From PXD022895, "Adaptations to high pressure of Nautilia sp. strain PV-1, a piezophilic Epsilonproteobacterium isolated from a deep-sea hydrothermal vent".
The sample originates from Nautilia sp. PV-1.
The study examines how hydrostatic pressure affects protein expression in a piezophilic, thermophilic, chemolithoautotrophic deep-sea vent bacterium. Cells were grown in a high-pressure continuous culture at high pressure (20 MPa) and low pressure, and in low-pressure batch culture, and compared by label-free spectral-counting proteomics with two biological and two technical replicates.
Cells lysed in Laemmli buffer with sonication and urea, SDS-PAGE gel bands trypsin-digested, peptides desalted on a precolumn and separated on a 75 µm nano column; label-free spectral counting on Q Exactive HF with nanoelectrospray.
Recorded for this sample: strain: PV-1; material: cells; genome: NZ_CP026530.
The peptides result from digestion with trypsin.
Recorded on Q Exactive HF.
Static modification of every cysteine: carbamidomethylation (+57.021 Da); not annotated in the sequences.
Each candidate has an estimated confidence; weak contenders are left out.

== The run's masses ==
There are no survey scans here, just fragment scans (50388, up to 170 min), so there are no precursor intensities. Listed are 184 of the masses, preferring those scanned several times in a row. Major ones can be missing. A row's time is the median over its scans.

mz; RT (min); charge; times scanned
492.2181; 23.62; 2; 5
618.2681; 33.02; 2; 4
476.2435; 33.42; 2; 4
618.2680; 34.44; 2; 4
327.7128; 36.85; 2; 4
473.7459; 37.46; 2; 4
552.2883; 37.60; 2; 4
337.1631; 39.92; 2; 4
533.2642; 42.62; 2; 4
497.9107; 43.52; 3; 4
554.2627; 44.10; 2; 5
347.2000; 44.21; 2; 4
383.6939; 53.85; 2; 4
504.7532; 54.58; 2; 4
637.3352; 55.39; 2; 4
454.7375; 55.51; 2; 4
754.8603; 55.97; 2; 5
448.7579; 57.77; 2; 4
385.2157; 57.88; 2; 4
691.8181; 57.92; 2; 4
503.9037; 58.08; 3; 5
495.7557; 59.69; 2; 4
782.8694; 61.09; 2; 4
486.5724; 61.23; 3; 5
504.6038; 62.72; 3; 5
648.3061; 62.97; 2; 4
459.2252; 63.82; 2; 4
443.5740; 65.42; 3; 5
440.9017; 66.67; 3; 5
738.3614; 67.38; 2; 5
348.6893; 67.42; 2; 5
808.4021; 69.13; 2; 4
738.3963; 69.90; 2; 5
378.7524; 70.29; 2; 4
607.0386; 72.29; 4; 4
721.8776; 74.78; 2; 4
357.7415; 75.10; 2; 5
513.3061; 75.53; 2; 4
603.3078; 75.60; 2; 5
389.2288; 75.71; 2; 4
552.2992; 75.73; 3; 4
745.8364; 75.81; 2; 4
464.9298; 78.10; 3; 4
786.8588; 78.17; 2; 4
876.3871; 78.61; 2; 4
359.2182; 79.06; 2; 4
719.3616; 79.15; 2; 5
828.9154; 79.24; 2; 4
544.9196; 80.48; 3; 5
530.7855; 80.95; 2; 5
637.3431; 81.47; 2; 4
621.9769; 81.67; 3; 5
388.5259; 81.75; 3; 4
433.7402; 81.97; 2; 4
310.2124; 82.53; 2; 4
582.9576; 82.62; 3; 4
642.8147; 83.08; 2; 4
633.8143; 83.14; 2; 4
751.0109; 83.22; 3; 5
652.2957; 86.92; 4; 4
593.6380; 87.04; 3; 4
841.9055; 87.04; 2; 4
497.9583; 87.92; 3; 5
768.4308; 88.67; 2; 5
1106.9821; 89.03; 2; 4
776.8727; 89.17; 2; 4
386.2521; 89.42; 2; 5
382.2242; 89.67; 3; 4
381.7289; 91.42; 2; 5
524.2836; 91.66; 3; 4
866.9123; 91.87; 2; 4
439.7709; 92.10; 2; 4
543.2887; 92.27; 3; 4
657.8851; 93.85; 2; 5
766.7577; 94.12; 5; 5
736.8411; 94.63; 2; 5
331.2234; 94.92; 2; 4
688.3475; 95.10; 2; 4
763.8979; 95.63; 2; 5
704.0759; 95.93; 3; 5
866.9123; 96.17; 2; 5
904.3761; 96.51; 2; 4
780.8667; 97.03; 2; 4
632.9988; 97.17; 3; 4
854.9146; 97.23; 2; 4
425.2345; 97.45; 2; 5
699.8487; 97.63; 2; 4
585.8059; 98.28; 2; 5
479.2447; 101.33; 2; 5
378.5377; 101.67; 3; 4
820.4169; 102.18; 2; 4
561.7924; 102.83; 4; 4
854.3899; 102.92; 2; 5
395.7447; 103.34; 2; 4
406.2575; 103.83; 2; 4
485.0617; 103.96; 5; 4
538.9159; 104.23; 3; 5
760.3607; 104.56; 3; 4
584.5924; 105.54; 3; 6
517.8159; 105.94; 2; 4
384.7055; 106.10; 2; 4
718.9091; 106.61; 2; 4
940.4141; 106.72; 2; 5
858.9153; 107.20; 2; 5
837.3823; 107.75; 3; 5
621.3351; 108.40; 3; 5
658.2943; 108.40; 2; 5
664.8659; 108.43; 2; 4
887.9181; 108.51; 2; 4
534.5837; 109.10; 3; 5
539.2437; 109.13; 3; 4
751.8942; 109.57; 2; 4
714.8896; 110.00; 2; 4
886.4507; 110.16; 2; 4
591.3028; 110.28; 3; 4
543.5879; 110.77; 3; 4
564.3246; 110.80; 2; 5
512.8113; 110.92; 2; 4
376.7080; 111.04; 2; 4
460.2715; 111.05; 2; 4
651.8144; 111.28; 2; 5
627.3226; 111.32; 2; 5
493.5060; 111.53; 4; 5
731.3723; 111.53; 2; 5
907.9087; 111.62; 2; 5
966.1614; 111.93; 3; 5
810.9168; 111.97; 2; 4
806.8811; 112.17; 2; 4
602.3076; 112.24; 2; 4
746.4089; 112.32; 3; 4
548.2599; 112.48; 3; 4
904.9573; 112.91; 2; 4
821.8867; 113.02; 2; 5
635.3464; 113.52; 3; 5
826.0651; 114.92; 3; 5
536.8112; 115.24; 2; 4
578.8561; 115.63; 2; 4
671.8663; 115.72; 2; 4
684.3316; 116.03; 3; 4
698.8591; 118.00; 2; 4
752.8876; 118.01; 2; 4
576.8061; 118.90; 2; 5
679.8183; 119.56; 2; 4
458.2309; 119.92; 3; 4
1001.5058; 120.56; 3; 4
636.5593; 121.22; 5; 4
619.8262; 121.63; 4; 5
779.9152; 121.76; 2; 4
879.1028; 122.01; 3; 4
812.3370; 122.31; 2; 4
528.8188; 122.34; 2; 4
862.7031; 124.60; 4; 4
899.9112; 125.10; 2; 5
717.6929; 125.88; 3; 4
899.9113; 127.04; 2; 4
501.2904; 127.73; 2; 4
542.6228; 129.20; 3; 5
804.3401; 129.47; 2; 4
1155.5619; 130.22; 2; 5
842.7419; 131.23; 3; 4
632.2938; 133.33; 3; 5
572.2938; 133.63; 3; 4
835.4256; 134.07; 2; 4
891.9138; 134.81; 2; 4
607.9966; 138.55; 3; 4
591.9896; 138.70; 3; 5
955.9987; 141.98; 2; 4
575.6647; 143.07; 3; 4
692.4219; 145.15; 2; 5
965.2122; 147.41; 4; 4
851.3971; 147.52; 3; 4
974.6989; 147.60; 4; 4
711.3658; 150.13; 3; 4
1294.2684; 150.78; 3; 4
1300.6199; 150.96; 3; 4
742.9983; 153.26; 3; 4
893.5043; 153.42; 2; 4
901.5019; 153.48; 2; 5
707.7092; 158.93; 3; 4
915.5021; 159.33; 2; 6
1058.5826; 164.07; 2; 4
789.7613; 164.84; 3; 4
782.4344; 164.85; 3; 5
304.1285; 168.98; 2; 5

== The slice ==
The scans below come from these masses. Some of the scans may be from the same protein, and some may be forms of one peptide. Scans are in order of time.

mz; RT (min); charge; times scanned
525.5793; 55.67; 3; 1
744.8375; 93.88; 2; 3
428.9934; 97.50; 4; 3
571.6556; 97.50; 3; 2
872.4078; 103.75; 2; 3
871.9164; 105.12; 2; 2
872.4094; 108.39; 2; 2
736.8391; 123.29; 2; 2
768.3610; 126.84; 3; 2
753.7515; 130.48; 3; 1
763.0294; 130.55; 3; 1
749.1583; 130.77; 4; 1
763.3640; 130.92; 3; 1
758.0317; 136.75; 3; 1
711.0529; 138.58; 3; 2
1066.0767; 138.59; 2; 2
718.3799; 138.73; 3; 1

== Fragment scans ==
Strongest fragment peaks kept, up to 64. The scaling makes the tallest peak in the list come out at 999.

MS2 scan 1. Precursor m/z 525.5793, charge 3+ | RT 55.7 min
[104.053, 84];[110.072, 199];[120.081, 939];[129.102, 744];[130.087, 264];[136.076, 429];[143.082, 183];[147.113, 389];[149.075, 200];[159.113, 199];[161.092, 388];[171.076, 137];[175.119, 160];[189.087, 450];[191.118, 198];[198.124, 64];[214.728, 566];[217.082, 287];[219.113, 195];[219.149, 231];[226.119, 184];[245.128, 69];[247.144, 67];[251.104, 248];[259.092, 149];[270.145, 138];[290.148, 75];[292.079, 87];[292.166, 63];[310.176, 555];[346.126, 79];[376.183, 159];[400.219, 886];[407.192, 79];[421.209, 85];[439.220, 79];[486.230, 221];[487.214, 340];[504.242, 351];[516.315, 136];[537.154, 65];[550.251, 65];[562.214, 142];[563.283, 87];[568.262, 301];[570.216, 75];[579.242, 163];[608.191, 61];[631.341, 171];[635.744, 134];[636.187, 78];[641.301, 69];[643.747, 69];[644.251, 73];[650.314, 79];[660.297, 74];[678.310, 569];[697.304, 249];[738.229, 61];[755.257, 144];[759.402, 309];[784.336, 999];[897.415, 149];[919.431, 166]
Candidate: DYKN(deam)GVISEEEYK
How sure: 0.90
From: 5-methyltetrahydropteroyltriglutamate--homocysteine methyltransferase (metE, B9L8D5, Nautilia profundicola)
Ions assigned:
m/z 129.102: y1-H2O+
m/z 130.087: y1-NH3+
m/z 136.076: imm. Y
m/z 147.113: y1+
m/z 251.104: a2+
m/z 292.166: y2-H2O+
m/z 310.176: y2+
m/z 346.126: internal-SEE
m/z 400.219: internal-KN(deam)GV
m/z 407.192: b3+
m/z 421.209: y3-H2O+
m/z 439.220: y3+
m/z 504.242: b9++
m/z 550.251: y4-H2O+
m/z 562.214: b5-NH3+
m/z 568.262: y4+
m/z 579.242: b5+
m/z 650.314: a6+
m/z 660.297: b6-H2O+
m/z 678.310: b6+
m/z 697.304: y5+
m/z 784.336: y6+
m/z 897.415: y7+

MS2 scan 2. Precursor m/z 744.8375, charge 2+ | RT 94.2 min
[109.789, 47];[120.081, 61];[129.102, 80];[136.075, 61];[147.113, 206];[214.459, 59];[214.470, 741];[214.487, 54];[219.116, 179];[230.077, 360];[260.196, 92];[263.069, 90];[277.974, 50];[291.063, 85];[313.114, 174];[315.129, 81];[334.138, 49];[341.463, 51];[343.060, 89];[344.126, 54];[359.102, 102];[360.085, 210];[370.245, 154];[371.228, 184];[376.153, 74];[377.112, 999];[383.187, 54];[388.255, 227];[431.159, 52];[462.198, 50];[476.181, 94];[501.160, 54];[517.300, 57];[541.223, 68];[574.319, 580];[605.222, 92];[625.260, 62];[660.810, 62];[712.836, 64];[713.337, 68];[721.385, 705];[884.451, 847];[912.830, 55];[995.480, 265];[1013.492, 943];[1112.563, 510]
Candidate: NDM(ox)VEYFGEQLK
How sure: 0.99
From: 5-methyltetrahydropteroyltriglutamate--homocysteine methyltransferase (metE, B9L8D5, Nautilia profundicola)
Ions assigned:
m/z 120.081: imm. F
m/z 129.102: y1-H2O+
m/z 136.075: imm. Y
m/z 147.113: y1+
m/z 230.077: b2+
m/z 260.196: y2+
m/z 263.069: internal-DM(ox)
m/z 313.114: b3-CH4SO+
m/z 315.129: internal-GEQ
m/z 334.138: internal-FGE
m/z 359.102: b3-H2O+
m/z 360.085: b3-NH3+
m/z 370.245: y3-H2O+
m/z 371.228: y3-NH3+
m/z 376.153: internal-M(ox)VE
m/z 377.112: b3+
m/z 388.255: y3+
m/z 462.198: internal-FGEQ
m/z 476.181: b4+
m/z 517.300: y4+
m/z 541.223: b5-CH4SO+
m/z 574.319: y5+
m/z 605.222: b5+
m/z 712.836: prec-CH4SO++
m/z 713.337: prec-CH4SO++ isotope
m/z 721.385: y6+
m/z 884.451: y7+
m/z 995.480: y8-H2O+
m/z 1013.492: y8+
m/z 1112.563: y9+

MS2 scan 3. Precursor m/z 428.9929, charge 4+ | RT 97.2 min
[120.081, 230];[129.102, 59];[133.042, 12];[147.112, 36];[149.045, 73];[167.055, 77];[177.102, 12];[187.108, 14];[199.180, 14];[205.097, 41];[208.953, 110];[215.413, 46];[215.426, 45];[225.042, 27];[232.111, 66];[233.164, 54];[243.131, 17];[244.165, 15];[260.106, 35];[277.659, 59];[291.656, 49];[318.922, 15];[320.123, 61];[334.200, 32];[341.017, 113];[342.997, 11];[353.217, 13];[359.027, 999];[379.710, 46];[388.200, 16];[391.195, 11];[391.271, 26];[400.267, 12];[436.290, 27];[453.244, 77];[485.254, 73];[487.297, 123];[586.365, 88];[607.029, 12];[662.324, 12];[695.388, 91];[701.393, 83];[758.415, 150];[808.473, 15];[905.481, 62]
Candidate: CVKPPLIFGDVSRPK
How sure: 0.99
From: 5-methyltetrahydropteroyltriglutamate--homocysteine methyltransferase (metE, B9L8D5, Nautilia profundicola)
Ions assigned:
m/z 120.081: imm. F
m/z 129.102: y1-H2O+
m/z 133.042: a1+
m/z 147.112: y1+
m/z 232.111: a2+
m/z 243.131: b4++
m/z 244.165: y2+
m/z 260.106: b2+
m/z 291.656: b5++
m/z 320.123: internal-FGD
m/z 379.710: y7++
m/z 388.200: b3+
m/z 400.267: y3+
m/z 436.290: internal-KPPL
m/z 453.244: y8++
m/z 485.254: b4+
m/z 487.297: y4+
m/z 586.365: y5+
m/z 695.388: b6+
m/z 701.393: y6+
m/z 758.415: y7+
m/z 808.473: b7+
m/z 905.481: y8+

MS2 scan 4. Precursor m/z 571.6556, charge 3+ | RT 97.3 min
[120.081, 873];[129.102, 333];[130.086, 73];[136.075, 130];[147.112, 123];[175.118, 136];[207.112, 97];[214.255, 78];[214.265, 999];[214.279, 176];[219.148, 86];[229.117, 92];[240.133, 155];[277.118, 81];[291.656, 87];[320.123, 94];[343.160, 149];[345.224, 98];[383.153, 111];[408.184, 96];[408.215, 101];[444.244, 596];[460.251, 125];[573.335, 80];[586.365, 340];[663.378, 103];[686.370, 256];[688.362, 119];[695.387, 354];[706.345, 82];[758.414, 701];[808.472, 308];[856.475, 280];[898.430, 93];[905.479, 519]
Same neutral mass as scan 3, in a different charge state and at about the same time. Shared peaks include that scan's b5++, b6+, b7+, y1+, y5+, y7+ and y8+.
Candidate: CVKPPLIFGDVSRPK
How sure: 0.99
From: 5-methyltetrahydropteroyltriglutamate--homocysteine methyltransferase (metE, B9L8D5, Nautilia profundicola)
Ions assigned:
m/z 120.081: imm. F
m/z 129.102: y1-H2O+
m/z 130.086: y1-NH3+
m/z 147.112: y1+
m/z 291.656: b5++
m/z 320.123: internal-FGD
m/z 586.365: y5+
m/z 663.378: y12++
m/z 695.387: b6+
m/z 758.414: y7+
m/z 808.472: b7+
m/z 905.479: y8+

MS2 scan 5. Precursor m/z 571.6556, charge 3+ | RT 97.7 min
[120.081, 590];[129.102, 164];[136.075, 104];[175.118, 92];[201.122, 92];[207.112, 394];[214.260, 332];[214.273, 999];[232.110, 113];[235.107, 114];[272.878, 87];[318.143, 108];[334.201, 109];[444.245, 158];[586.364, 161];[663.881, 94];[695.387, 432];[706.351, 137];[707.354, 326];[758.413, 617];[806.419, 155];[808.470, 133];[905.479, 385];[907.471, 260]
Same precursor as scan 4 and at about the same time. Recurring here: scan 4's b6+, b7+, y5+, y7+ and y8+.
Candidate: CVKPPLIFGDVSRPK
How sure: 0.90
From: 5-methyltetrahydropteroyltriglutamate--homocysteine methyltransferase (metE, B9L8D5, Nautilia profundicola)
Ions assigned:
m/z 120.081: imm. F
m/z 129.102: y1-H2O+
m/z 232.110: a2+
m/z 586.364: y5+
m/z 695.387: b6+
m/z 758.413: y7+
m/z 808.470: b7+
m/z 905.479: y8+

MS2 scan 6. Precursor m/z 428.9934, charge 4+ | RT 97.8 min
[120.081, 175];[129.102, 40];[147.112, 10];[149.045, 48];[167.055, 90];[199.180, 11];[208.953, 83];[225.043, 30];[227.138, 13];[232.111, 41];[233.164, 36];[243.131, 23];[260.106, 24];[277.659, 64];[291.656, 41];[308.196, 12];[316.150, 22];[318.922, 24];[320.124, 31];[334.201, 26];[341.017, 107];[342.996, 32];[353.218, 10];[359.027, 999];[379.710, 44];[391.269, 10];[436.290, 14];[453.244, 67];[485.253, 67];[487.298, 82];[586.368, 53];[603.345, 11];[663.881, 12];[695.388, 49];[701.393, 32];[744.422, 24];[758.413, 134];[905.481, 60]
The same neutral mass as scan 4, in a different charge state. Recurring here: scan 4's b5++, b6+, y1+, y5+, y7+ and y8+.
Candidate: CVKPPLIFGDVSRPK
How sure: 0.99
From: 5-methyltetrahydropteroyltriglutamate--homocysteine methyltransferase (metE, B9L8D5, Nautilia profundicola)
Ions assigned:
m/z 120.081: imm. F
m/z 129.102: y1-H2O+
m/z 147.112: y1+
m/z 227.138: y2-NH3+
m/z 232.111: a2+
m/z 243.131: b4++
m/z 260.106: b2+
m/z 291.656: b5++
m/z 308.196: internal-PPL
m/z 320.124: internal-FGD
m/z 379.710: y7++
m/z 436.290: internal-KPPL
m/z 453.244: y8++
m/z 485.253: b4+
m/z 487.298: y4+
m/z 586.368: y5+
m/z 695.388: b6+
m/z 701.393: y6+
m/z 758.413: y7+
m/z 905.481: y8+

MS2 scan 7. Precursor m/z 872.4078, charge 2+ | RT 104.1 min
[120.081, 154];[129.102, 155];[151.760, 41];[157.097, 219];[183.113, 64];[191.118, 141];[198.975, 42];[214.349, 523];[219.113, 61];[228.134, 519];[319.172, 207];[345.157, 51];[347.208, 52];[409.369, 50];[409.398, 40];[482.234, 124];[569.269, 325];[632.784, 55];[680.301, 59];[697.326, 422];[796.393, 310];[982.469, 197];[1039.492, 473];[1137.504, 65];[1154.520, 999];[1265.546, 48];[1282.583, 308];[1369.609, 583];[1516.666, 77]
Candidate: GVAFSQN(deam)GWVQSYGSR
How sure: 0.99
From: 5-methyltetrahydropteroyltriglutamate--homocysteine methyltransferase (metE, B9L8D5, Nautilia profundicola)
Ions assigned:
m/z 120.081: imm. F
m/z 129.102: a2+
m/z 157.097: b2+
m/z 191.118: internal-AF-CO
m/z 219.113: internal-AF
m/z 228.134: b3+
m/z 319.172: y3+
m/z 482.234: y4+
m/z 569.269: y5+
m/z 632.784: y11-H2O++
m/z 680.301: y6-NH3+
m/z 697.326: y6+
m/z 796.393: y7+
m/z 982.469: y8+
m/z 1039.492: y9+
m/z 1137.504: y10-NH3+
m/z 1154.520: y10+
m/z 1265.546: y11-NH3+
m/z 1282.583: y11+
m/z 1369.609: y12+
m/z 1516.666: y13+

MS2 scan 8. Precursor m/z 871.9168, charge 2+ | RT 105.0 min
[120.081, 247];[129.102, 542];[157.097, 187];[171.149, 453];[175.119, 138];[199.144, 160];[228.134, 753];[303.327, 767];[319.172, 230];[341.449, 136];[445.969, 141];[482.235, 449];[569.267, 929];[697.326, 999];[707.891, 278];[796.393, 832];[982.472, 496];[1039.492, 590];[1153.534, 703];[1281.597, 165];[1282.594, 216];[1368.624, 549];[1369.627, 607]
Relative to scan 7, this peptide measures about 0.98 Da lighter. Recurring here: that scan's b3+, y3+, y4+, y5+, y6+, y7+, y8+ and y9+. Shifted by that mass: that scan's y10+ to 1153.534, y11+ to 1281.597, y12+ to 1368.624.
Candidate: GVAFSQNGWVQSYGSR
How sure: 0.99
From: 5-methyltetrahydropteroyltriglutamate--homocysteine methyltransferase (metE, B9L8D5, Nautilia profundicola)
Ions assigned:
m/z 120.081: imm. F
m/z 129.102: a2+
m/z 157.097: b2+
m/z 175.119: y1+
m/z 228.134: b3+
m/z 319.172: y3+
m/z 482.235: y4+
m/z 569.267: y5+
m/z 697.326: y6+
m/z 796.393: y7+
m/z 982.472: y8+
m/z 1039.492: y9+
m/z 1153.534: y10+
m/z 1281.597: y11+
m/z 1282.594: y11+ isotope
m/z 1368.624: y12+
m/z 1369.627: y12+ isotope

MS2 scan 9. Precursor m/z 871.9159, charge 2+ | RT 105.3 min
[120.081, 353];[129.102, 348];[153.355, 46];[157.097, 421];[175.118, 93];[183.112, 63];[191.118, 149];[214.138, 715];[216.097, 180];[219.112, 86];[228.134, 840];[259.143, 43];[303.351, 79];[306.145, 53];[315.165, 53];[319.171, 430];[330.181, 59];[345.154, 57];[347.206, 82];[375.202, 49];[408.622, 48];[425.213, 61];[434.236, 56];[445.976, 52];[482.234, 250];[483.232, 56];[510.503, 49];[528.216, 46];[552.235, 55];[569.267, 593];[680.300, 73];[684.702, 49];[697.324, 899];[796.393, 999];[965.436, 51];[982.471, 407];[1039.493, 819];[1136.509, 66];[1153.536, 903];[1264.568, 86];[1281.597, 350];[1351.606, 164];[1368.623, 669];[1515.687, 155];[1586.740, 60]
Same precursor as scan 8 and at about the same time. Recurring here: that scan's y5+, y6+, y7+, y8+, y9+, y10+, y11+ and y12+.
Candidate: GVAFSQNGWVQSYGSR
How sure: 0.99
From: 5-methyltetrahydropteroyltriglutamate--homocysteine methyltransferase (metE, B9L8D5, Nautilia profundicola)
Ions assigned:
m/z 120.081: imm. F
m/z 129.102: a2+
m/z 157.097: b2+
m/z 175.118: y1+
m/z 191.118: internal-AF-CO
m/z 216.097: internal-SQ
m/z 219.112: internal-AF
m/z 228.134: b3+
m/z 306.145: internal-AFS
m/z 315.165: internal-VQS
m/z 319.171: y3+
m/z 347.206: a4+
m/z 375.202: b4+
m/z 482.234: y4+
m/z 552.235: y5-NH3+
m/z 569.267: y5+
m/z 680.300: y6-NH3+
m/z 697.324: y6+
m/z 796.393: y7+
m/z 965.436: y8-NH3+
m/z 982.471: y8+
m/z 1039.493: y9+
m/z 1136.509: y10-NH3+
m/z 1153.536: y10+
m/z 1264.568: y11-NH3+
m/z 1281.597: y11+
m/z 1351.606: y12-NH3+
m/z 1368.623: y12+
m/z 1515.687: y13+
m/z 1586.740: y14+

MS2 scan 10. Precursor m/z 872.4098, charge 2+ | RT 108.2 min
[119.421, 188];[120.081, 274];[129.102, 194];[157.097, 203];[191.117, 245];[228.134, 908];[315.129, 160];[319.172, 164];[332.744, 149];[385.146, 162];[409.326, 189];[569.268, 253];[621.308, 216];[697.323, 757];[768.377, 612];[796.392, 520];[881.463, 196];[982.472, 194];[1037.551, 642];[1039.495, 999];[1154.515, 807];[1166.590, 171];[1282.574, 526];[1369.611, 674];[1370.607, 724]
The same precursor as scan 7, but 4 min later. Recurring here: that scan's y5+, y6+, y7+, y8+, y9+, y10+, y11+ and y12+.
Candidate: GVAFSQN(deam)GWVQSYGSR
How sure: 0.99
From: 5-methyltetrahydropteroyltriglutamate--homocysteine methyltransferase (metE, B9L8D5, Nautilia profundicola)
Ions assigned:
m/z 120.081: imm. F
m/z 129.102: a2+
m/z 157.097: b2+
m/z 228.134: b3+
m/z 319.172: y3+
m/z 569.268: y5+
m/z 697.323: y6+
m/z 796.392: y7+
m/z 982.472: y8+
m/z 1039.495: y9+
m/z 1154.515: y10+
m/z 1282.574: y11+
m/z 1369.611: y12+
m/z 1370.607: y12+ isotope

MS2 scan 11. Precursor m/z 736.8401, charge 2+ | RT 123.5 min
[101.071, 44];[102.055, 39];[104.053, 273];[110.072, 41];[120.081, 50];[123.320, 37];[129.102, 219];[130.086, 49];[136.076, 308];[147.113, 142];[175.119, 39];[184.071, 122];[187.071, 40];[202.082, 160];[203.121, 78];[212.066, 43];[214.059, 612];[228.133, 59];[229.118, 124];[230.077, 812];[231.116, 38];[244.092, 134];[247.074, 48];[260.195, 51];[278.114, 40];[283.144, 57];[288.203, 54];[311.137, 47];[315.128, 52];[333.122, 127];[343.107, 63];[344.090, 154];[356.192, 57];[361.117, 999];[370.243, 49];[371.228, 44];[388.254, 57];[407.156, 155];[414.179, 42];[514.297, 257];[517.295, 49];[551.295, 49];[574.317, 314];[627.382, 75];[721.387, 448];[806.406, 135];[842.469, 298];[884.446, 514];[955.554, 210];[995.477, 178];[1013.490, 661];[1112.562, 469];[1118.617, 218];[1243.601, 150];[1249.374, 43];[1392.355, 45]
Compared with scan 2, this peptide measures about 15.99 Da lighter. Recurring here: scan 2's y2+, y3+, y4+, y5+, y6+, y7+, y8+ and y9+. Moved by the same mass: scan 2's b3+ to 361.117.
Candidate: NDMVEYFGEQLK
How sure: 0.99
From: 5-methyltetrahydropteroyltriglutamate--homocysteine methyltransferase (metE, B9L8D5, Nautilia profundicola)
Ions assigned:
m/z 101.071: imm. Q
m/z 102.055: imm. E
m/z 104.053: imm. M
m/z 120.081: imm. F
m/z 129.102: y1-H2O+
m/z 130.086: y1-NH3+
m/z 136.076: imm. Y
m/z 147.113: y1+
m/z 187.071: internal-GE
m/z 202.082: a2+
m/z 203.121: internal-MV-CO
m/z 212.066: b2-H2O+
m/z 229.118: internal-VE
m/z 230.077: b2+
m/z 231.116: internal-MV
m/z 247.074: internal-DM
m/z 260.195: y2+
m/z 283.144: internal-YF-CO
m/z 311.137: internal-YF
m/z 315.128: internal-GEQ
m/z 333.122: a3+
m/z 343.107: b3-H2O+
m/z 344.090: b3-NH3+
m/z 361.117: b3+
m/z 370.243: y3-H2O+
m/z 371.228: y3-NH3+
m/z 388.254: y3+
m/z 517.295: y4+
m/z 574.317: y5+
m/z 721.387: y6+
m/z 884.446: y7+
m/z 995.477: y8-H2O+
m/z 1013.490: y8+
m/z 1112.562: y9+
m/z 1243.601: y10+

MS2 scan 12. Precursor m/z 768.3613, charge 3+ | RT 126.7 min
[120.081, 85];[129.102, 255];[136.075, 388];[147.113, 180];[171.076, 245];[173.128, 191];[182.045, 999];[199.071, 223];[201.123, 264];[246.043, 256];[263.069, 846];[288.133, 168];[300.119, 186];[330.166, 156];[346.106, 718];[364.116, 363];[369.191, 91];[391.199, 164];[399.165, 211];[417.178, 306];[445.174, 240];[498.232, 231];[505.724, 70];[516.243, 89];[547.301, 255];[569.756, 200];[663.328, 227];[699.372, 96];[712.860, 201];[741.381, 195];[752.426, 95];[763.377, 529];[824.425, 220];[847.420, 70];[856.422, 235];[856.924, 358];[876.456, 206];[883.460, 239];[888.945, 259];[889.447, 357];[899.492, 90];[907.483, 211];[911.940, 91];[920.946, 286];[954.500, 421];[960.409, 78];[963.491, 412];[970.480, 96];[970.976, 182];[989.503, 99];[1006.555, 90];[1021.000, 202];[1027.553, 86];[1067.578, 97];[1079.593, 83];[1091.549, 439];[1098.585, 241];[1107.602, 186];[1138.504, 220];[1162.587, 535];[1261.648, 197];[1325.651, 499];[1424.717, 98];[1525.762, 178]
Candidate: DM(ox)TVEWTVYAQSLTDRPM(ox)K
How sure: 0.99
From: 5-methyltetrahydropteroyltriglutamate--homocysteine methyltransferase (metE, B9L8D5, Nautilia profundicola)
Ions assigned:
m/z 129.102: y1-H2O+
m/z 136.075: imm. Y
m/z 147.113: y1+
m/z 173.128: internal-TV-CO
m/z 199.071: b2-CH4SO+
m/z 201.123: internal-TV
m/z 263.069: b2+
m/z 288.133: internal-WT
m/z 300.119: b3-CH4SO+
m/z 330.166: internal-TVE
m/z 346.106: b3-H2O+
m/z 364.116: b3+
m/z 391.199: y3+
m/z 399.165: internal-EWT-H2O
m/z 417.178: internal-EWT
m/z 445.174: b4-H2O+
m/z 516.243: internal-TVEW
m/z 547.301: y4+
m/z 663.328: y11++
m/z 699.372: y6-CH4SO+
m/z 712.860: y12++
m/z 763.377: y6+
m/z 824.425: y14-CH4SO++
m/z 847.420: y14-H2O++
m/z 856.422: y14++
m/z 856.924: y14++ isotope
m/z 876.456: y7+
m/z 888.945: y15-CH4SO++
m/z 889.447: y15-CH4SO++ isotope
m/z 899.492: y8-CH4SO+
m/z 911.940: y15-H2O++
m/z 920.946: y15++
m/z 960.409: b8-H2O+
m/z 963.491: y8+
m/z 970.480: y16++
m/z 970.976: y16++ isotope
m/z 1021.000: y17++
m/z 1027.553: y9-CH4SO+
m/z 1091.549: y9+
m/z 1098.585: y10-CH4SO+
m/z 1162.587: y10+
m/z 1261.648: y11-CH4SO+
m/z 1325.651: y11+
m/z 1424.717: y12+
m/z 1525.762: y13+

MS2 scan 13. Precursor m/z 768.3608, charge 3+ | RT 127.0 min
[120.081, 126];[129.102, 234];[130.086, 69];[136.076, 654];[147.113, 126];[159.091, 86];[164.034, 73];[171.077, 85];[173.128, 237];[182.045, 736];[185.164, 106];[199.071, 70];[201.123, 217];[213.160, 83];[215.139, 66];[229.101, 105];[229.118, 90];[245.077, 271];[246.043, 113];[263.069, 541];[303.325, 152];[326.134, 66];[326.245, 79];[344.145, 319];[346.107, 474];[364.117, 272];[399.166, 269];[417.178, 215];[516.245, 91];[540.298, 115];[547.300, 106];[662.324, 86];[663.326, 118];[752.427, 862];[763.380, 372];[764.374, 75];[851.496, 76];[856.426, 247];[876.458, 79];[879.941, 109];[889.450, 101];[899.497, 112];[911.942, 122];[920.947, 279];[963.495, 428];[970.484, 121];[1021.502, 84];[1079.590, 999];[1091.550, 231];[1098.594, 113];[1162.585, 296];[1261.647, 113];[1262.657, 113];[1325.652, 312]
Same precursor as scan 12 and at about the same time. Shared peaks include that scan's y8+, y9+, y10+, y11+, y11++, y14++, y15++ and y16++.
Candidate: DM(ox)TVEWTVYAQSLTDRPM(ox)K
How sure: 0.99
From: 5-methyltetrahydropteroyltriglutamate--homocysteine methyltransferase (metE, B9L8D5, Nautilia profundicola)
Ions assigned:
m/z 129.102: y1-H2O+
m/z 130.086: y1-NH3+
m/z 136.076: imm. Y
m/z 147.113: y1+
m/z 159.091: imm. W
m/z 173.128: internal-TV-CO
m/z 199.071: b2-CH4SO+
m/z 201.123: internal-TV
m/z 215.139: internal-LT
m/z 229.118: internal-VE
m/z 263.069: b2+
m/z 346.107: b3-H2O+
m/z 364.117: b3+
m/z 399.166: internal-EWT-H2O
m/z 417.178: internal-EWT
m/z 516.245: internal-TVEW
m/z 547.300: y4+
m/z 662.324: y5+
m/z 663.326: y11++
m/z 763.380: y6+
m/z 856.426: y14++
m/z 876.458: y7+
m/z 899.497: y8-CH4SO+
m/z 911.942: y15-H2O++
m/z 920.947: y15++
m/z 963.495: y8+
m/z 970.484: y16++
m/z 1091.550: y9+
m/z 1098.594: y10-CH4SO+
m/z 1162.585: y10+
m/z 1261.647: y11-CH4SO+
m/z 1262.657: y11-CH4SO+ isotope
m/z 1325.652: y11+

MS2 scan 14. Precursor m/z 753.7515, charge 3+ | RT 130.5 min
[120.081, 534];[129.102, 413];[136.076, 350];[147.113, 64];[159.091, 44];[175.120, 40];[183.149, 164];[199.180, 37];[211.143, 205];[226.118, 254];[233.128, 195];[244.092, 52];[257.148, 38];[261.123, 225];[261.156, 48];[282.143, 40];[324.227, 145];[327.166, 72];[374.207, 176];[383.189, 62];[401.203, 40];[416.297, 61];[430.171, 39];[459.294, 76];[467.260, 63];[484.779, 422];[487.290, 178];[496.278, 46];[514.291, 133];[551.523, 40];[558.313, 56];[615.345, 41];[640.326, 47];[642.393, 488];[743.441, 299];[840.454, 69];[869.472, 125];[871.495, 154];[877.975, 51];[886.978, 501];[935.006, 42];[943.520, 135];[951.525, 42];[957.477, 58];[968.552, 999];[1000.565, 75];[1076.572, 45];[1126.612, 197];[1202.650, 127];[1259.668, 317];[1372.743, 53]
Candidate: YPILPTTTIGSFPQTPELRK
How sure: 0.99
From: 5-methyltetrahydropteroyltriglutamate--homocysteine methyltransferase (metE, B9L8D5, Nautilia profundicola)
Ions assigned:
m/z 120.081: imm. F
m/z 129.102: y1-H2O+
m/z 136.076: imm. Y
m/z 147.113: y1+
m/z 183.149: internal-PI-CO
m/z 211.143: internal-PI
m/z 226.118: internal-PQ
m/z 233.128: a2+
m/z 261.123: b2+
m/z 324.227: internal-PIL
m/z 327.166: internal-PQT
m/z 374.207: b3+
m/z 401.203: internal-PTTT
m/z 416.297: y3+
m/z 459.294: a4+
m/z 484.779: y8++
m/z 487.290: b4+
m/z 558.313: y9++
m/z 642.393: y5+
m/z 743.441: y6+
m/z 869.472: b8-H2O+
m/z 871.495: y7+
m/z 877.975: y16-H2O++
m/z 886.978: y16++
m/z 935.006: y17-NH3++
m/z 943.520: y17++
m/z 951.525: y8-NH3+
m/z 968.552: y8+
m/z 1000.565: b9+
m/z 1126.612: b11-H2O+
m/z 1202.650: y10+
m/z 1259.668: y11+
m/z 1372.743: y12+

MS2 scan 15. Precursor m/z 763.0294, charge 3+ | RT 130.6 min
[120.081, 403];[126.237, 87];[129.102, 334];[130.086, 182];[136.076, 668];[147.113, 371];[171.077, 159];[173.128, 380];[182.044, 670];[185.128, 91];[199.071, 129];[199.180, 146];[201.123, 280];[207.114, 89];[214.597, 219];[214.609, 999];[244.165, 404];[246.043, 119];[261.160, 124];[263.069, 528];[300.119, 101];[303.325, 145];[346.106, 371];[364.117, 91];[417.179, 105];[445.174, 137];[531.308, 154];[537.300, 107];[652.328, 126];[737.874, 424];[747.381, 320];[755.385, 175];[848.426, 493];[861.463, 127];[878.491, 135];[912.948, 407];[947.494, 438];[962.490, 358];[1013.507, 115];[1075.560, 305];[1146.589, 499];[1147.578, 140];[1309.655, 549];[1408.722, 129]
Relative to scan 13, the neutral mass is about 15.99 Da lighter. Recurring here: scan 13's b2+, b3+ and y1+. Moved by the same mass: scan 13's y4+ to 531.308, y6+ to 747.381, y8+ to 947.494, y9+ to 1075.560, y10+ to 1146.589.
Candidate: DM(ox)TVEWTVYAQSLTDRPMK
How sure: 0.99
From: 5-methyltetrahydropteroyltriglutamate--homocysteine methyltransferase (metE, B9L8D5, Nautilia profundicola)
Ions assigned:
m/z 129.102: y1-H2O+
m/z 130.086: y1-NH3+
m/z 136.076: imm. Y
m/z 147.113: y1+
m/z 173.128: internal-TV-CO
m/z 199.071: b2-CH4SO+
m/z 201.123: internal-TV
m/z 263.069: b2+
m/z 300.119: b3-CH4SO+
m/z 346.106: b3-H2O+
m/z 364.117: b3+
m/z 417.179: internal-EWT
m/z 445.174: b4-H2O+
m/z 531.308: y4+
m/z 747.381: y6+
m/z 755.385: y13++
m/z 848.426: y14++
m/z 912.948: y15++
m/z 947.494: y8+
m/z 962.490: y16++
m/z 1075.560: y9+
m/z 1146.589: y10+
m/z 1309.655: y11+
m/z 1408.722: y12+

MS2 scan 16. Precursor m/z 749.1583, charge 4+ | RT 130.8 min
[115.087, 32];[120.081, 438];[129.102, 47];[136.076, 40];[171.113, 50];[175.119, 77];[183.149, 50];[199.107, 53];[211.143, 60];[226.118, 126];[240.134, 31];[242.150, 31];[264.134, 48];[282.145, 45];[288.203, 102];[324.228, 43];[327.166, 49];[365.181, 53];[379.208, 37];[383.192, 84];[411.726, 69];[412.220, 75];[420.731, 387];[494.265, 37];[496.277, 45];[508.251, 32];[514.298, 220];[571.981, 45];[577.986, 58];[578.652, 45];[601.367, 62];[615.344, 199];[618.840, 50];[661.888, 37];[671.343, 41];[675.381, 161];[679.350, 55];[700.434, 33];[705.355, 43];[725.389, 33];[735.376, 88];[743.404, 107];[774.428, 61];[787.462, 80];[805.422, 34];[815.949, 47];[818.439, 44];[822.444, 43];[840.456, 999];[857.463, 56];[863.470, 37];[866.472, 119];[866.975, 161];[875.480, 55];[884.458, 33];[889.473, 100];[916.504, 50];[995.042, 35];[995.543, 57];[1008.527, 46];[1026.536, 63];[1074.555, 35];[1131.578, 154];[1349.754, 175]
Candidate: LQHENLKYPILPTTTIGSFPQTPELR
How sure: 0.99
From: 5-methyltetrahydropteroyltriglutamate--homocysteine methyltransferase (metE, B9L8D5, Nautilia profundicola)
Ions assigned:
m/z 120.081: imm. F
m/z 136.076: imm. Y
m/z 171.113: internal-IG
m/z 175.119: y1+
m/z 183.149: internal-PI-CO
m/z 199.107: internal-PT
m/z 211.143: internal-PI
m/z 226.118: internal-PQ
m/z 242.150: b2+
m/z 288.203: y2+
m/z 324.228: internal-PIL
m/z 327.166: internal-PQT
m/z 379.208: b3+
m/z 411.726: y7-H2O++
m/z 412.220: y7-NH3++
m/z 420.731: y7++
m/z 494.265: y8++
m/z 508.251: b4+
m/z 514.298: y4+
m/z 615.344: y5+
m/z 618.840: b10++
m/z 675.381: b11++
m/z 725.389: y6-H2O+
m/z 735.376: b6+
m/z 743.404: y6+
m/z 774.428: b13++
m/z 815.949: b14-H2O++
m/z 822.444: y7-H2O+
m/z 840.456: y7+
m/z 863.470: b7+
m/z 866.472: b15-H2O++
m/z 866.975: b15-H2O++ isotope
m/z 875.480: b15++
m/z 995.042: b18-H2O++
m/z 995.543: b18-H2O++ isotope
m/z 1008.527: b8-H2O+
m/z 1026.536: b8+
m/z 1074.555: y9+
m/z 1131.578: y10+
m/z 1349.754: b11+
Probable second peptide in the scan: KDQSFVLAPTNEESVVDLVR, charge 3, m/z 749.39; its peaks: y5+ 601.367, y6+ 700.434, b6+ 705.355, y7+ 787.462, b7+ 818.439, b8+ 889.473, y8+ 916.504

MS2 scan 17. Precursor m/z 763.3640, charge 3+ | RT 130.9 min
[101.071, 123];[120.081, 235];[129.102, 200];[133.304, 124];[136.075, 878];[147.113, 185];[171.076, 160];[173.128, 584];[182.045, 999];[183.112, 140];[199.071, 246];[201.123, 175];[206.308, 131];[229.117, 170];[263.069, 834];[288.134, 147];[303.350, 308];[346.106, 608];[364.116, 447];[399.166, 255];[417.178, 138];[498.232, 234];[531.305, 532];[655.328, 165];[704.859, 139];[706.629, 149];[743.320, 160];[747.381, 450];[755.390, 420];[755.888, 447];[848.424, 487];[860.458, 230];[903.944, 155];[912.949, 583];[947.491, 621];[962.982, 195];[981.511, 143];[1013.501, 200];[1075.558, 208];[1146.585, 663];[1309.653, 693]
Candidate: DM(ox)TVEWTVYAQSLTDRPMK at M+1
How sure: 0.99
From: 5-methyltetrahydropteroyltriglutamate--homocysteine methyltransferase (metE, B9L8D5, Nautilia profundicola)
Ions assigned:
m/z 101.071: imm. Q
m/z 129.102: y1-H2O+
m/z 136.075: imm. Y
m/z 147.113: y1+
m/z 173.128: internal-TV-CO
m/z 183.112: internal-TV-H2O
m/z 199.071: b2-CH4SO+
m/z 201.123: internal-TV
m/z 229.117: internal-VE
m/z 263.069: b2+
m/z 288.134: internal-WT
m/z 346.106: b3-H2O+
m/z 364.116: b3+
m/z 399.166: internal-EWT-H2O
m/z 417.178: internal-EWT
m/z 531.305: y4+
m/z 655.328: y11++
m/z 704.859: y12++
m/z 747.381: y6+
m/z 755.390: y13++
m/z 755.888: y13++ isotope
m/z 848.424: y14++
m/z 860.458: y7+
m/z 903.944: y15-H2O++
m/z 912.949: y15++
m/z 947.491: y8+
m/z 1075.558: y9+
m/z 1146.585: y10+
m/z 1309.653: y11+

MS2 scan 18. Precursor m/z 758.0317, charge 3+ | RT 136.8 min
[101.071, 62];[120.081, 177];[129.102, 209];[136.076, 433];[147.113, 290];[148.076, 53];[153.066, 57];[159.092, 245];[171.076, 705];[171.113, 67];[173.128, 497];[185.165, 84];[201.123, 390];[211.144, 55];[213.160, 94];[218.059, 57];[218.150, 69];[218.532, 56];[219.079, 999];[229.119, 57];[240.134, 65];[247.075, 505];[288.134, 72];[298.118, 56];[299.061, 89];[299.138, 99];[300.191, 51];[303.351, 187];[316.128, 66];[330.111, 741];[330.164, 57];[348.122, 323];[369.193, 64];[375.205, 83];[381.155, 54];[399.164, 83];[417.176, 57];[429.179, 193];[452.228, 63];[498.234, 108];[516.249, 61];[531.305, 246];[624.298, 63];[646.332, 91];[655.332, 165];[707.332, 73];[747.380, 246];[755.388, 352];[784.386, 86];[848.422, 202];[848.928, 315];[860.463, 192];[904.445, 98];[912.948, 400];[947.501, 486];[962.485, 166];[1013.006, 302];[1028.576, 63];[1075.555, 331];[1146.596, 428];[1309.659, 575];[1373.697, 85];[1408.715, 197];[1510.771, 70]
Candidate: DMTVEWTVYAQSLTDRPMK at M+1
How sure: 0.99
From: 5-methyltetrahydropteroyltriglutamate--homocysteine methyltransferase (metE, B9L8D5, Nautilia profundicola)
Ions assigned:
m/z 101.071: imm. Q
m/z 129.102: y1-H2O+
m/z 136.076: imm. Y
m/z 147.113: y1+
m/z 159.092: imm. W
m/z 173.128: internal-TV-CO
m/z 201.123: internal-TV
m/z 219.079: a2+
m/z 229.119: internal-VE
m/z 247.075: b2+
m/z 288.134: internal-WT
m/z 298.118: internal-EW-H2O
m/z 316.128: internal-EW
m/z 330.111: b3-H2O+
m/z 330.164: internal-TVE
m/z 348.122: b3+
m/z 375.205: y3+
m/z 399.164: internal-EWT-H2O
m/z 417.176: internal-EWT
m/z 429.179: b4-H2O+
m/z 531.305: y4+
m/z 646.332: y5+
m/z 655.332: y11++
m/z 747.380: y6+
m/z 755.388: y13++
m/z 848.422: y14++
m/z 848.928: y14++ isotope
m/z 860.463: y7+
m/z 904.445: y15-NH3++
m/z 912.948: y15++
m/z 947.501: y8+
m/z 962.485: y16++
m/z 1013.006: y17++
m/z 1075.555: y9+
m/z 1146.596: y10+
m/z 1309.659: y11+
m/z 1408.715: y12+

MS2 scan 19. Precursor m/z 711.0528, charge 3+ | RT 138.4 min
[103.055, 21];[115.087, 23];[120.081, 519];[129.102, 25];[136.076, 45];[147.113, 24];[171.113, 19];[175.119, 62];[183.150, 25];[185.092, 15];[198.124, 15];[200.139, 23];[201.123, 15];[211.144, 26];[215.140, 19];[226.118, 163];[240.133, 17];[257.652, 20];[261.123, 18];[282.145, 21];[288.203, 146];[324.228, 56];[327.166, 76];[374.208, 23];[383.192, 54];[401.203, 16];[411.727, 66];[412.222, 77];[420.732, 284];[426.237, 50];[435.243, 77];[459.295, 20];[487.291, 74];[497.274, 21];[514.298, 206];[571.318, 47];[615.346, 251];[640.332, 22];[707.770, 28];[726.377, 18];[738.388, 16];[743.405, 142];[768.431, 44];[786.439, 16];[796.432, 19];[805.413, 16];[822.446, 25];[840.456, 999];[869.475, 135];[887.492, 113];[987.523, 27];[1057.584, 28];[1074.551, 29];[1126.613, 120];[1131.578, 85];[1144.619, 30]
Compared with scan 14, this peptide measures about 128.10 Da lighter. Recurring here: scan 14's b2+, b3+ and b4+. Moved by the same mass: that scan's y3+ to 288.203 (y2+ here), y5+ to 514.298 (y4+ here), y6+ to 615.346 (y5+ here), y7+ to 743.405 (y6+ here), y8+ to 840.456 (y7+ here).
Candidate: YPILPTTTIGSFPQTPELR
How sure: 0.99
From: 5-methyltetrahydropteroyltriglutamate--homocysteine methyltransferase (metE, B9L8D5, Nautilia profundicola)
Ions assigned:
m/z 120.081: imm. F
m/z 136.076: imm. Y
m/z 171.113: internal-IG
m/z 175.119: y1+
m/z 183.150: internal-PI-CO
m/z 198.124: internal-PQ-CO
m/z 211.144: internal-PI
m/z 215.140: internal-TI
m/z 226.118: internal-PQ
m/z 257.652: y4++
m/z 261.123: b2+
m/z 288.203: y2+
m/z 324.228: internal-PIL
m/z 327.166: internal-PQT
m/z 374.208: b3+
m/z 401.203: internal-PTTT
m/z 411.727: y7-H2O++
m/z 412.222: y7-NH3++
m/z 420.732: y7++
m/z 459.295: a4+
m/z 487.291: b4+
m/z 497.274: y4-NH3+
m/z 514.298: y4+
m/z 615.346: y5+
m/z 726.377: y6-NH3+
m/z 743.405: y6+
m/z 768.431: b7-H2O+
m/z 786.439: b7+
m/z 822.446: y7-H2O+
m/z 840.456: y7+
m/z 869.475: b8-H2O+
m/z 887.492: b8+
m/z 987.523: y8+
m/z 1057.584: b10+
m/z 1074.551: y9+
m/z 1126.613: b11-H2O+
m/z 1131.578: y10+
m/z 1144.619: b11+

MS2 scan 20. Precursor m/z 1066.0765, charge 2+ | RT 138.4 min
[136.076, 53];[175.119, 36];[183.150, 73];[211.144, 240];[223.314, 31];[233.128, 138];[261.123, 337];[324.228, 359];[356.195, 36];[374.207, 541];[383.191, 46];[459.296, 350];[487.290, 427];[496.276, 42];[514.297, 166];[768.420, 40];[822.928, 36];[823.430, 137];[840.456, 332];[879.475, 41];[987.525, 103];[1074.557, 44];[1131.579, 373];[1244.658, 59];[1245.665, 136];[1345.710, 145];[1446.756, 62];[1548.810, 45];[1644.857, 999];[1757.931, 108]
The same neutral mass as scan 19, in a different charge state and at about the same time. Recurring here: scan 19's b3+, b4+, y1+, y4+, y7+, y8+, y9+ and y10+.
Candidate: YPILPTTTIGSFPQTPELR
How sure: 0.99
From: 5-methyltetrahydropteroyltriglutamate--homocysteine methyltransferase (metE, B9L8D5, Nautilia profundicola)
Ions assigned:
m/z 136.076: imm. Y
m/z 175.119: y1+
m/z 183.150: internal-PI-CO
m/z 211.144: internal-PI
m/z 233.128: a2+
m/z 261.123: b2+
m/z 324.228: internal-PIL
m/z 356.195: b3-H2O+
m/z 374.207: b3+
m/z 459.296: a4+
m/z 487.290: b4+
m/z 514.297: y4+
m/z 822.928: y15++
m/z 823.430: y7-NH3+
m/z 840.456: y7+
m/z 879.475: y16++
m/z 987.525: y8+
m/z 1074.557: y9+
m/z 1131.579: y10+
m/z 1244.658: y11+
m/z 1345.710: y12+
m/z 1446.756: y13+
m/z 1644.857: y15+
m/z 1757.931: y16+

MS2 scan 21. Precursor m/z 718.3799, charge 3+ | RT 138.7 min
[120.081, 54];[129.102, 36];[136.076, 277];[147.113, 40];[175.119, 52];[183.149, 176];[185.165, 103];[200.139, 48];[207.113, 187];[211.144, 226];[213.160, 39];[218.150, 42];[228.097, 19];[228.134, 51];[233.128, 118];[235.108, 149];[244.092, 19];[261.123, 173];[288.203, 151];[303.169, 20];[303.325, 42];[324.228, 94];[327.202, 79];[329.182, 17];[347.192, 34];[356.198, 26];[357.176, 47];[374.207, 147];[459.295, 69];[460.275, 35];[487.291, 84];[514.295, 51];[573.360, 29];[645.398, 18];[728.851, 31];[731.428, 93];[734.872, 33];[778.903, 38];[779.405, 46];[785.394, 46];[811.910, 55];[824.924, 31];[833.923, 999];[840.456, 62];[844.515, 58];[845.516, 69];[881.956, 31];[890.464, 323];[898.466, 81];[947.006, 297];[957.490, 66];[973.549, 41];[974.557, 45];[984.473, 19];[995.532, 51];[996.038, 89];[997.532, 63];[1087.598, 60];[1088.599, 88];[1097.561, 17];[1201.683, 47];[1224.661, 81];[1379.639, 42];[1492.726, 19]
Candidate: unknown

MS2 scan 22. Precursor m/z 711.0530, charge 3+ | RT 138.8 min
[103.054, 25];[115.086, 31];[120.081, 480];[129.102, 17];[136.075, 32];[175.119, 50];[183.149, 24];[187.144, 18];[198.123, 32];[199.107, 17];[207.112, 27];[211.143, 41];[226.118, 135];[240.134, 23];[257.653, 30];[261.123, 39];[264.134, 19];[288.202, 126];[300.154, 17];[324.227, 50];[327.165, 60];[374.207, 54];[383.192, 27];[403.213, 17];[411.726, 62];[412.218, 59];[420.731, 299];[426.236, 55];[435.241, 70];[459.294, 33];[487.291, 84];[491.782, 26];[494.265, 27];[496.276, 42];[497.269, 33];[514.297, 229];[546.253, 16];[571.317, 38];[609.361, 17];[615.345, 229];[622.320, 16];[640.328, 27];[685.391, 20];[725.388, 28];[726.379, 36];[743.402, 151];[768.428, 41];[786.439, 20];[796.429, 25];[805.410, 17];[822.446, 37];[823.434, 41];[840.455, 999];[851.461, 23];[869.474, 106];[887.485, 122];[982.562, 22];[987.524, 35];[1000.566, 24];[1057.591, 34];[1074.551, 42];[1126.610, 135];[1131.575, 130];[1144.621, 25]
Same precursor as scan 19 and at about the same time. Shared peaks include that scan's y4++, y5+, y6+, y7+, y7++, y8+, y9+ and y10+.
Candidate: YPILPTTTIGSFPQTPELR
How sure: 0.99
From: 5-methyltetrahydropteroyltriglutamate--homocysteine methyltransferase (metE, B9L8D5, Nautilia profundicola)
Ions assigned:
m/z 120.081: imm. F
m/z 136.075: imm. Y
m/z 175.119: y1+
m/z 183.149: internal-PI-CO
m/z 198.123: internal-PQ-CO
m/z 199.107: internal-PT
m/z 211.143: internal-PI
m/z 226.118: internal-PQ
m/z 257.653: y4++
m/z 261.123: b2+
m/z 288.202: y2+
m/z 300.154: internal-PTT
m/z 324.227: internal-PIL
m/z 327.165: internal-PQT
m/z 374.207: b3+
m/z 411.726: y7-H2O++
m/z 412.218: y7-NH3++
m/z 420.731: y7++
m/z 459.294: a4+
m/z 487.291: b4+
m/z 494.265: y8++
m/z 497.269: y4-NH3+
m/z 514.297: y4+
m/z 615.345: y5+
m/z 685.391: b6+
m/z 725.388: y6-H2O+
m/z 726.379: y6-NH3+
m/z 743.402: y6+
m/z 768.428: b7-H2O+
m/z 786.439: b7+
m/z 822.446: y7-H2O+
m/z 823.434: y7-NH3+
m/z 840.455: y7+
m/z 869.474: b8-H2O+
m/z 887.485: b8+
m/z 982.562: b9-H2O+
m/z 987.524: y8+
m/z 1000.566: b9+
m/z 1057.591: b10+
m/z 1074.551: y9+
m/z 1126.610: b11-H2O+
m/z 1131.575: y10+
m/z 1144.621: b11+

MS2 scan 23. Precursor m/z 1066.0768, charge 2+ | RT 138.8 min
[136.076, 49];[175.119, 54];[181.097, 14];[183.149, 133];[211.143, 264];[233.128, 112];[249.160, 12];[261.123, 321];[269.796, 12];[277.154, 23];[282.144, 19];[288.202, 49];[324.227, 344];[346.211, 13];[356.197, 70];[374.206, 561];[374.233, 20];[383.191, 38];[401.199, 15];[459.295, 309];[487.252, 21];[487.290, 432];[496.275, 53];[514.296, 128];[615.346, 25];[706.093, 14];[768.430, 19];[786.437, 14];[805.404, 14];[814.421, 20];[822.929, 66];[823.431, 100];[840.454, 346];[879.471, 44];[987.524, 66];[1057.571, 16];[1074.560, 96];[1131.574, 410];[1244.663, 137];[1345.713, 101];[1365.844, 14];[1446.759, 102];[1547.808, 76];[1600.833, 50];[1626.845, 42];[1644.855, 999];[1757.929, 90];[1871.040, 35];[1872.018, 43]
Same precursor as scan 20 and at about the same time. Shared peaks include that scan's y10+, y11+, y12+, y13+, y15+, y15++, y16+ and y16++.
Candidate: YPILPTTTIGSFPQTPELR
How sure: 0.99
From: 5-methyltetrahydropteroyltriglutamate--homocysteine methyltransferase (metE, B9L8D5, Nautilia profundicola)
Ions assigned:
m/z 136.076: imm. Y
m/z 175.119: y1+
m/z 183.149: internal-PI-CO
m/z 211.143: internal-PI
m/z 233.128: a2+
m/z 261.123: b2+
m/z 288.202: y2+
m/z 324.227: internal-PIL
m/z 346.211: a3+
m/z 356.197: b3-H2O+
m/z 374.206: b3+
m/z 459.295: a4+
m/z 487.290: b4+
m/z 514.296: y4+
m/z 615.346: y5+
m/z 768.430: b7-H2O+
m/z 786.437: b7+
m/z 814.421: y15-NH3++
m/z 822.929: y15++
m/z 823.431: y7-NH3+
m/z 840.454: y7+
m/z 879.471: y16++
m/z 987.524: y8+
m/z 1057.571: prec-NH3++
m/z 1074.560: y9+
m/z 1131.574: y10+
m/z 1244.663: y11+
m/z 1345.713: y12+
m/z 1446.759: y13+
m/z 1547.808: y14+
m/z 1600.833: b15-NH3+
m/z 1626.845: y15-H2O+
m/z 1644.855: y15+
m/z 1757.929: y16+
m/z 1871.040: y17+

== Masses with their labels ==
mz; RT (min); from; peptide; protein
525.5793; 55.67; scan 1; DYKN(deam)GVISEEEYK; metE
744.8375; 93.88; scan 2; NDM(ox)VEYFGEQLK; metE
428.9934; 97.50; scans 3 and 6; CVKPPLIFGDVSRPK; metE
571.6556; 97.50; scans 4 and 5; CVKPPLIFGDVSRPK; metE
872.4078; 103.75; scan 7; GVAFSQN(deam)GWVQSYGSR; metE
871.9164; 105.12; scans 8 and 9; GVAFSQNGWVQSYGSR; metE
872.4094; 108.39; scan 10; GVAFSQN(deam)GWVQSYGSR; metE
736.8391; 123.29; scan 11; NDMVEYFGEQLK; metE
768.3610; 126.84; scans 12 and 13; DM(ox)TVEWTVYAQSLTDRPM(ox)K; metE
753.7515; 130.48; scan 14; YPILPTTTIGSFPQTPELRK; metE
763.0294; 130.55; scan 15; DM(ox)TVEWTVYAQSLTDRPMK; metE
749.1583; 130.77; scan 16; LQHENLKYPILPTTTIGSFPQTPELR; metE
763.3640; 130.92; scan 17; DM(ox)TVEWTVYAQSLTDRPMK at M+1; metE
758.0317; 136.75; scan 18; DMTVEWTVYAQSLTDRPMK at M+1; metE
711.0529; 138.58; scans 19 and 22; YPILPTTTIGSFPQTPELR; metE
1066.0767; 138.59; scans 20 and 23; YPILPTTTIGSFPQTPELR; metE
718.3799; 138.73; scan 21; no label; -

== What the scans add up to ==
- Scans 1, 2, 3, 4, 5, 6, 7, 8, 9, 10, 11, 12, 13, 14, 15, 16, 17, 18, 19, 20, 22 and 23: 8 peptides of 5-methyltetrahydropteroyltriglutamate--homocysteine methyltransferase (metE, B9L8D5, Nautilia profundicola). These scans cover residues 412-438, 442-454 and 484-545 of its 751 residues.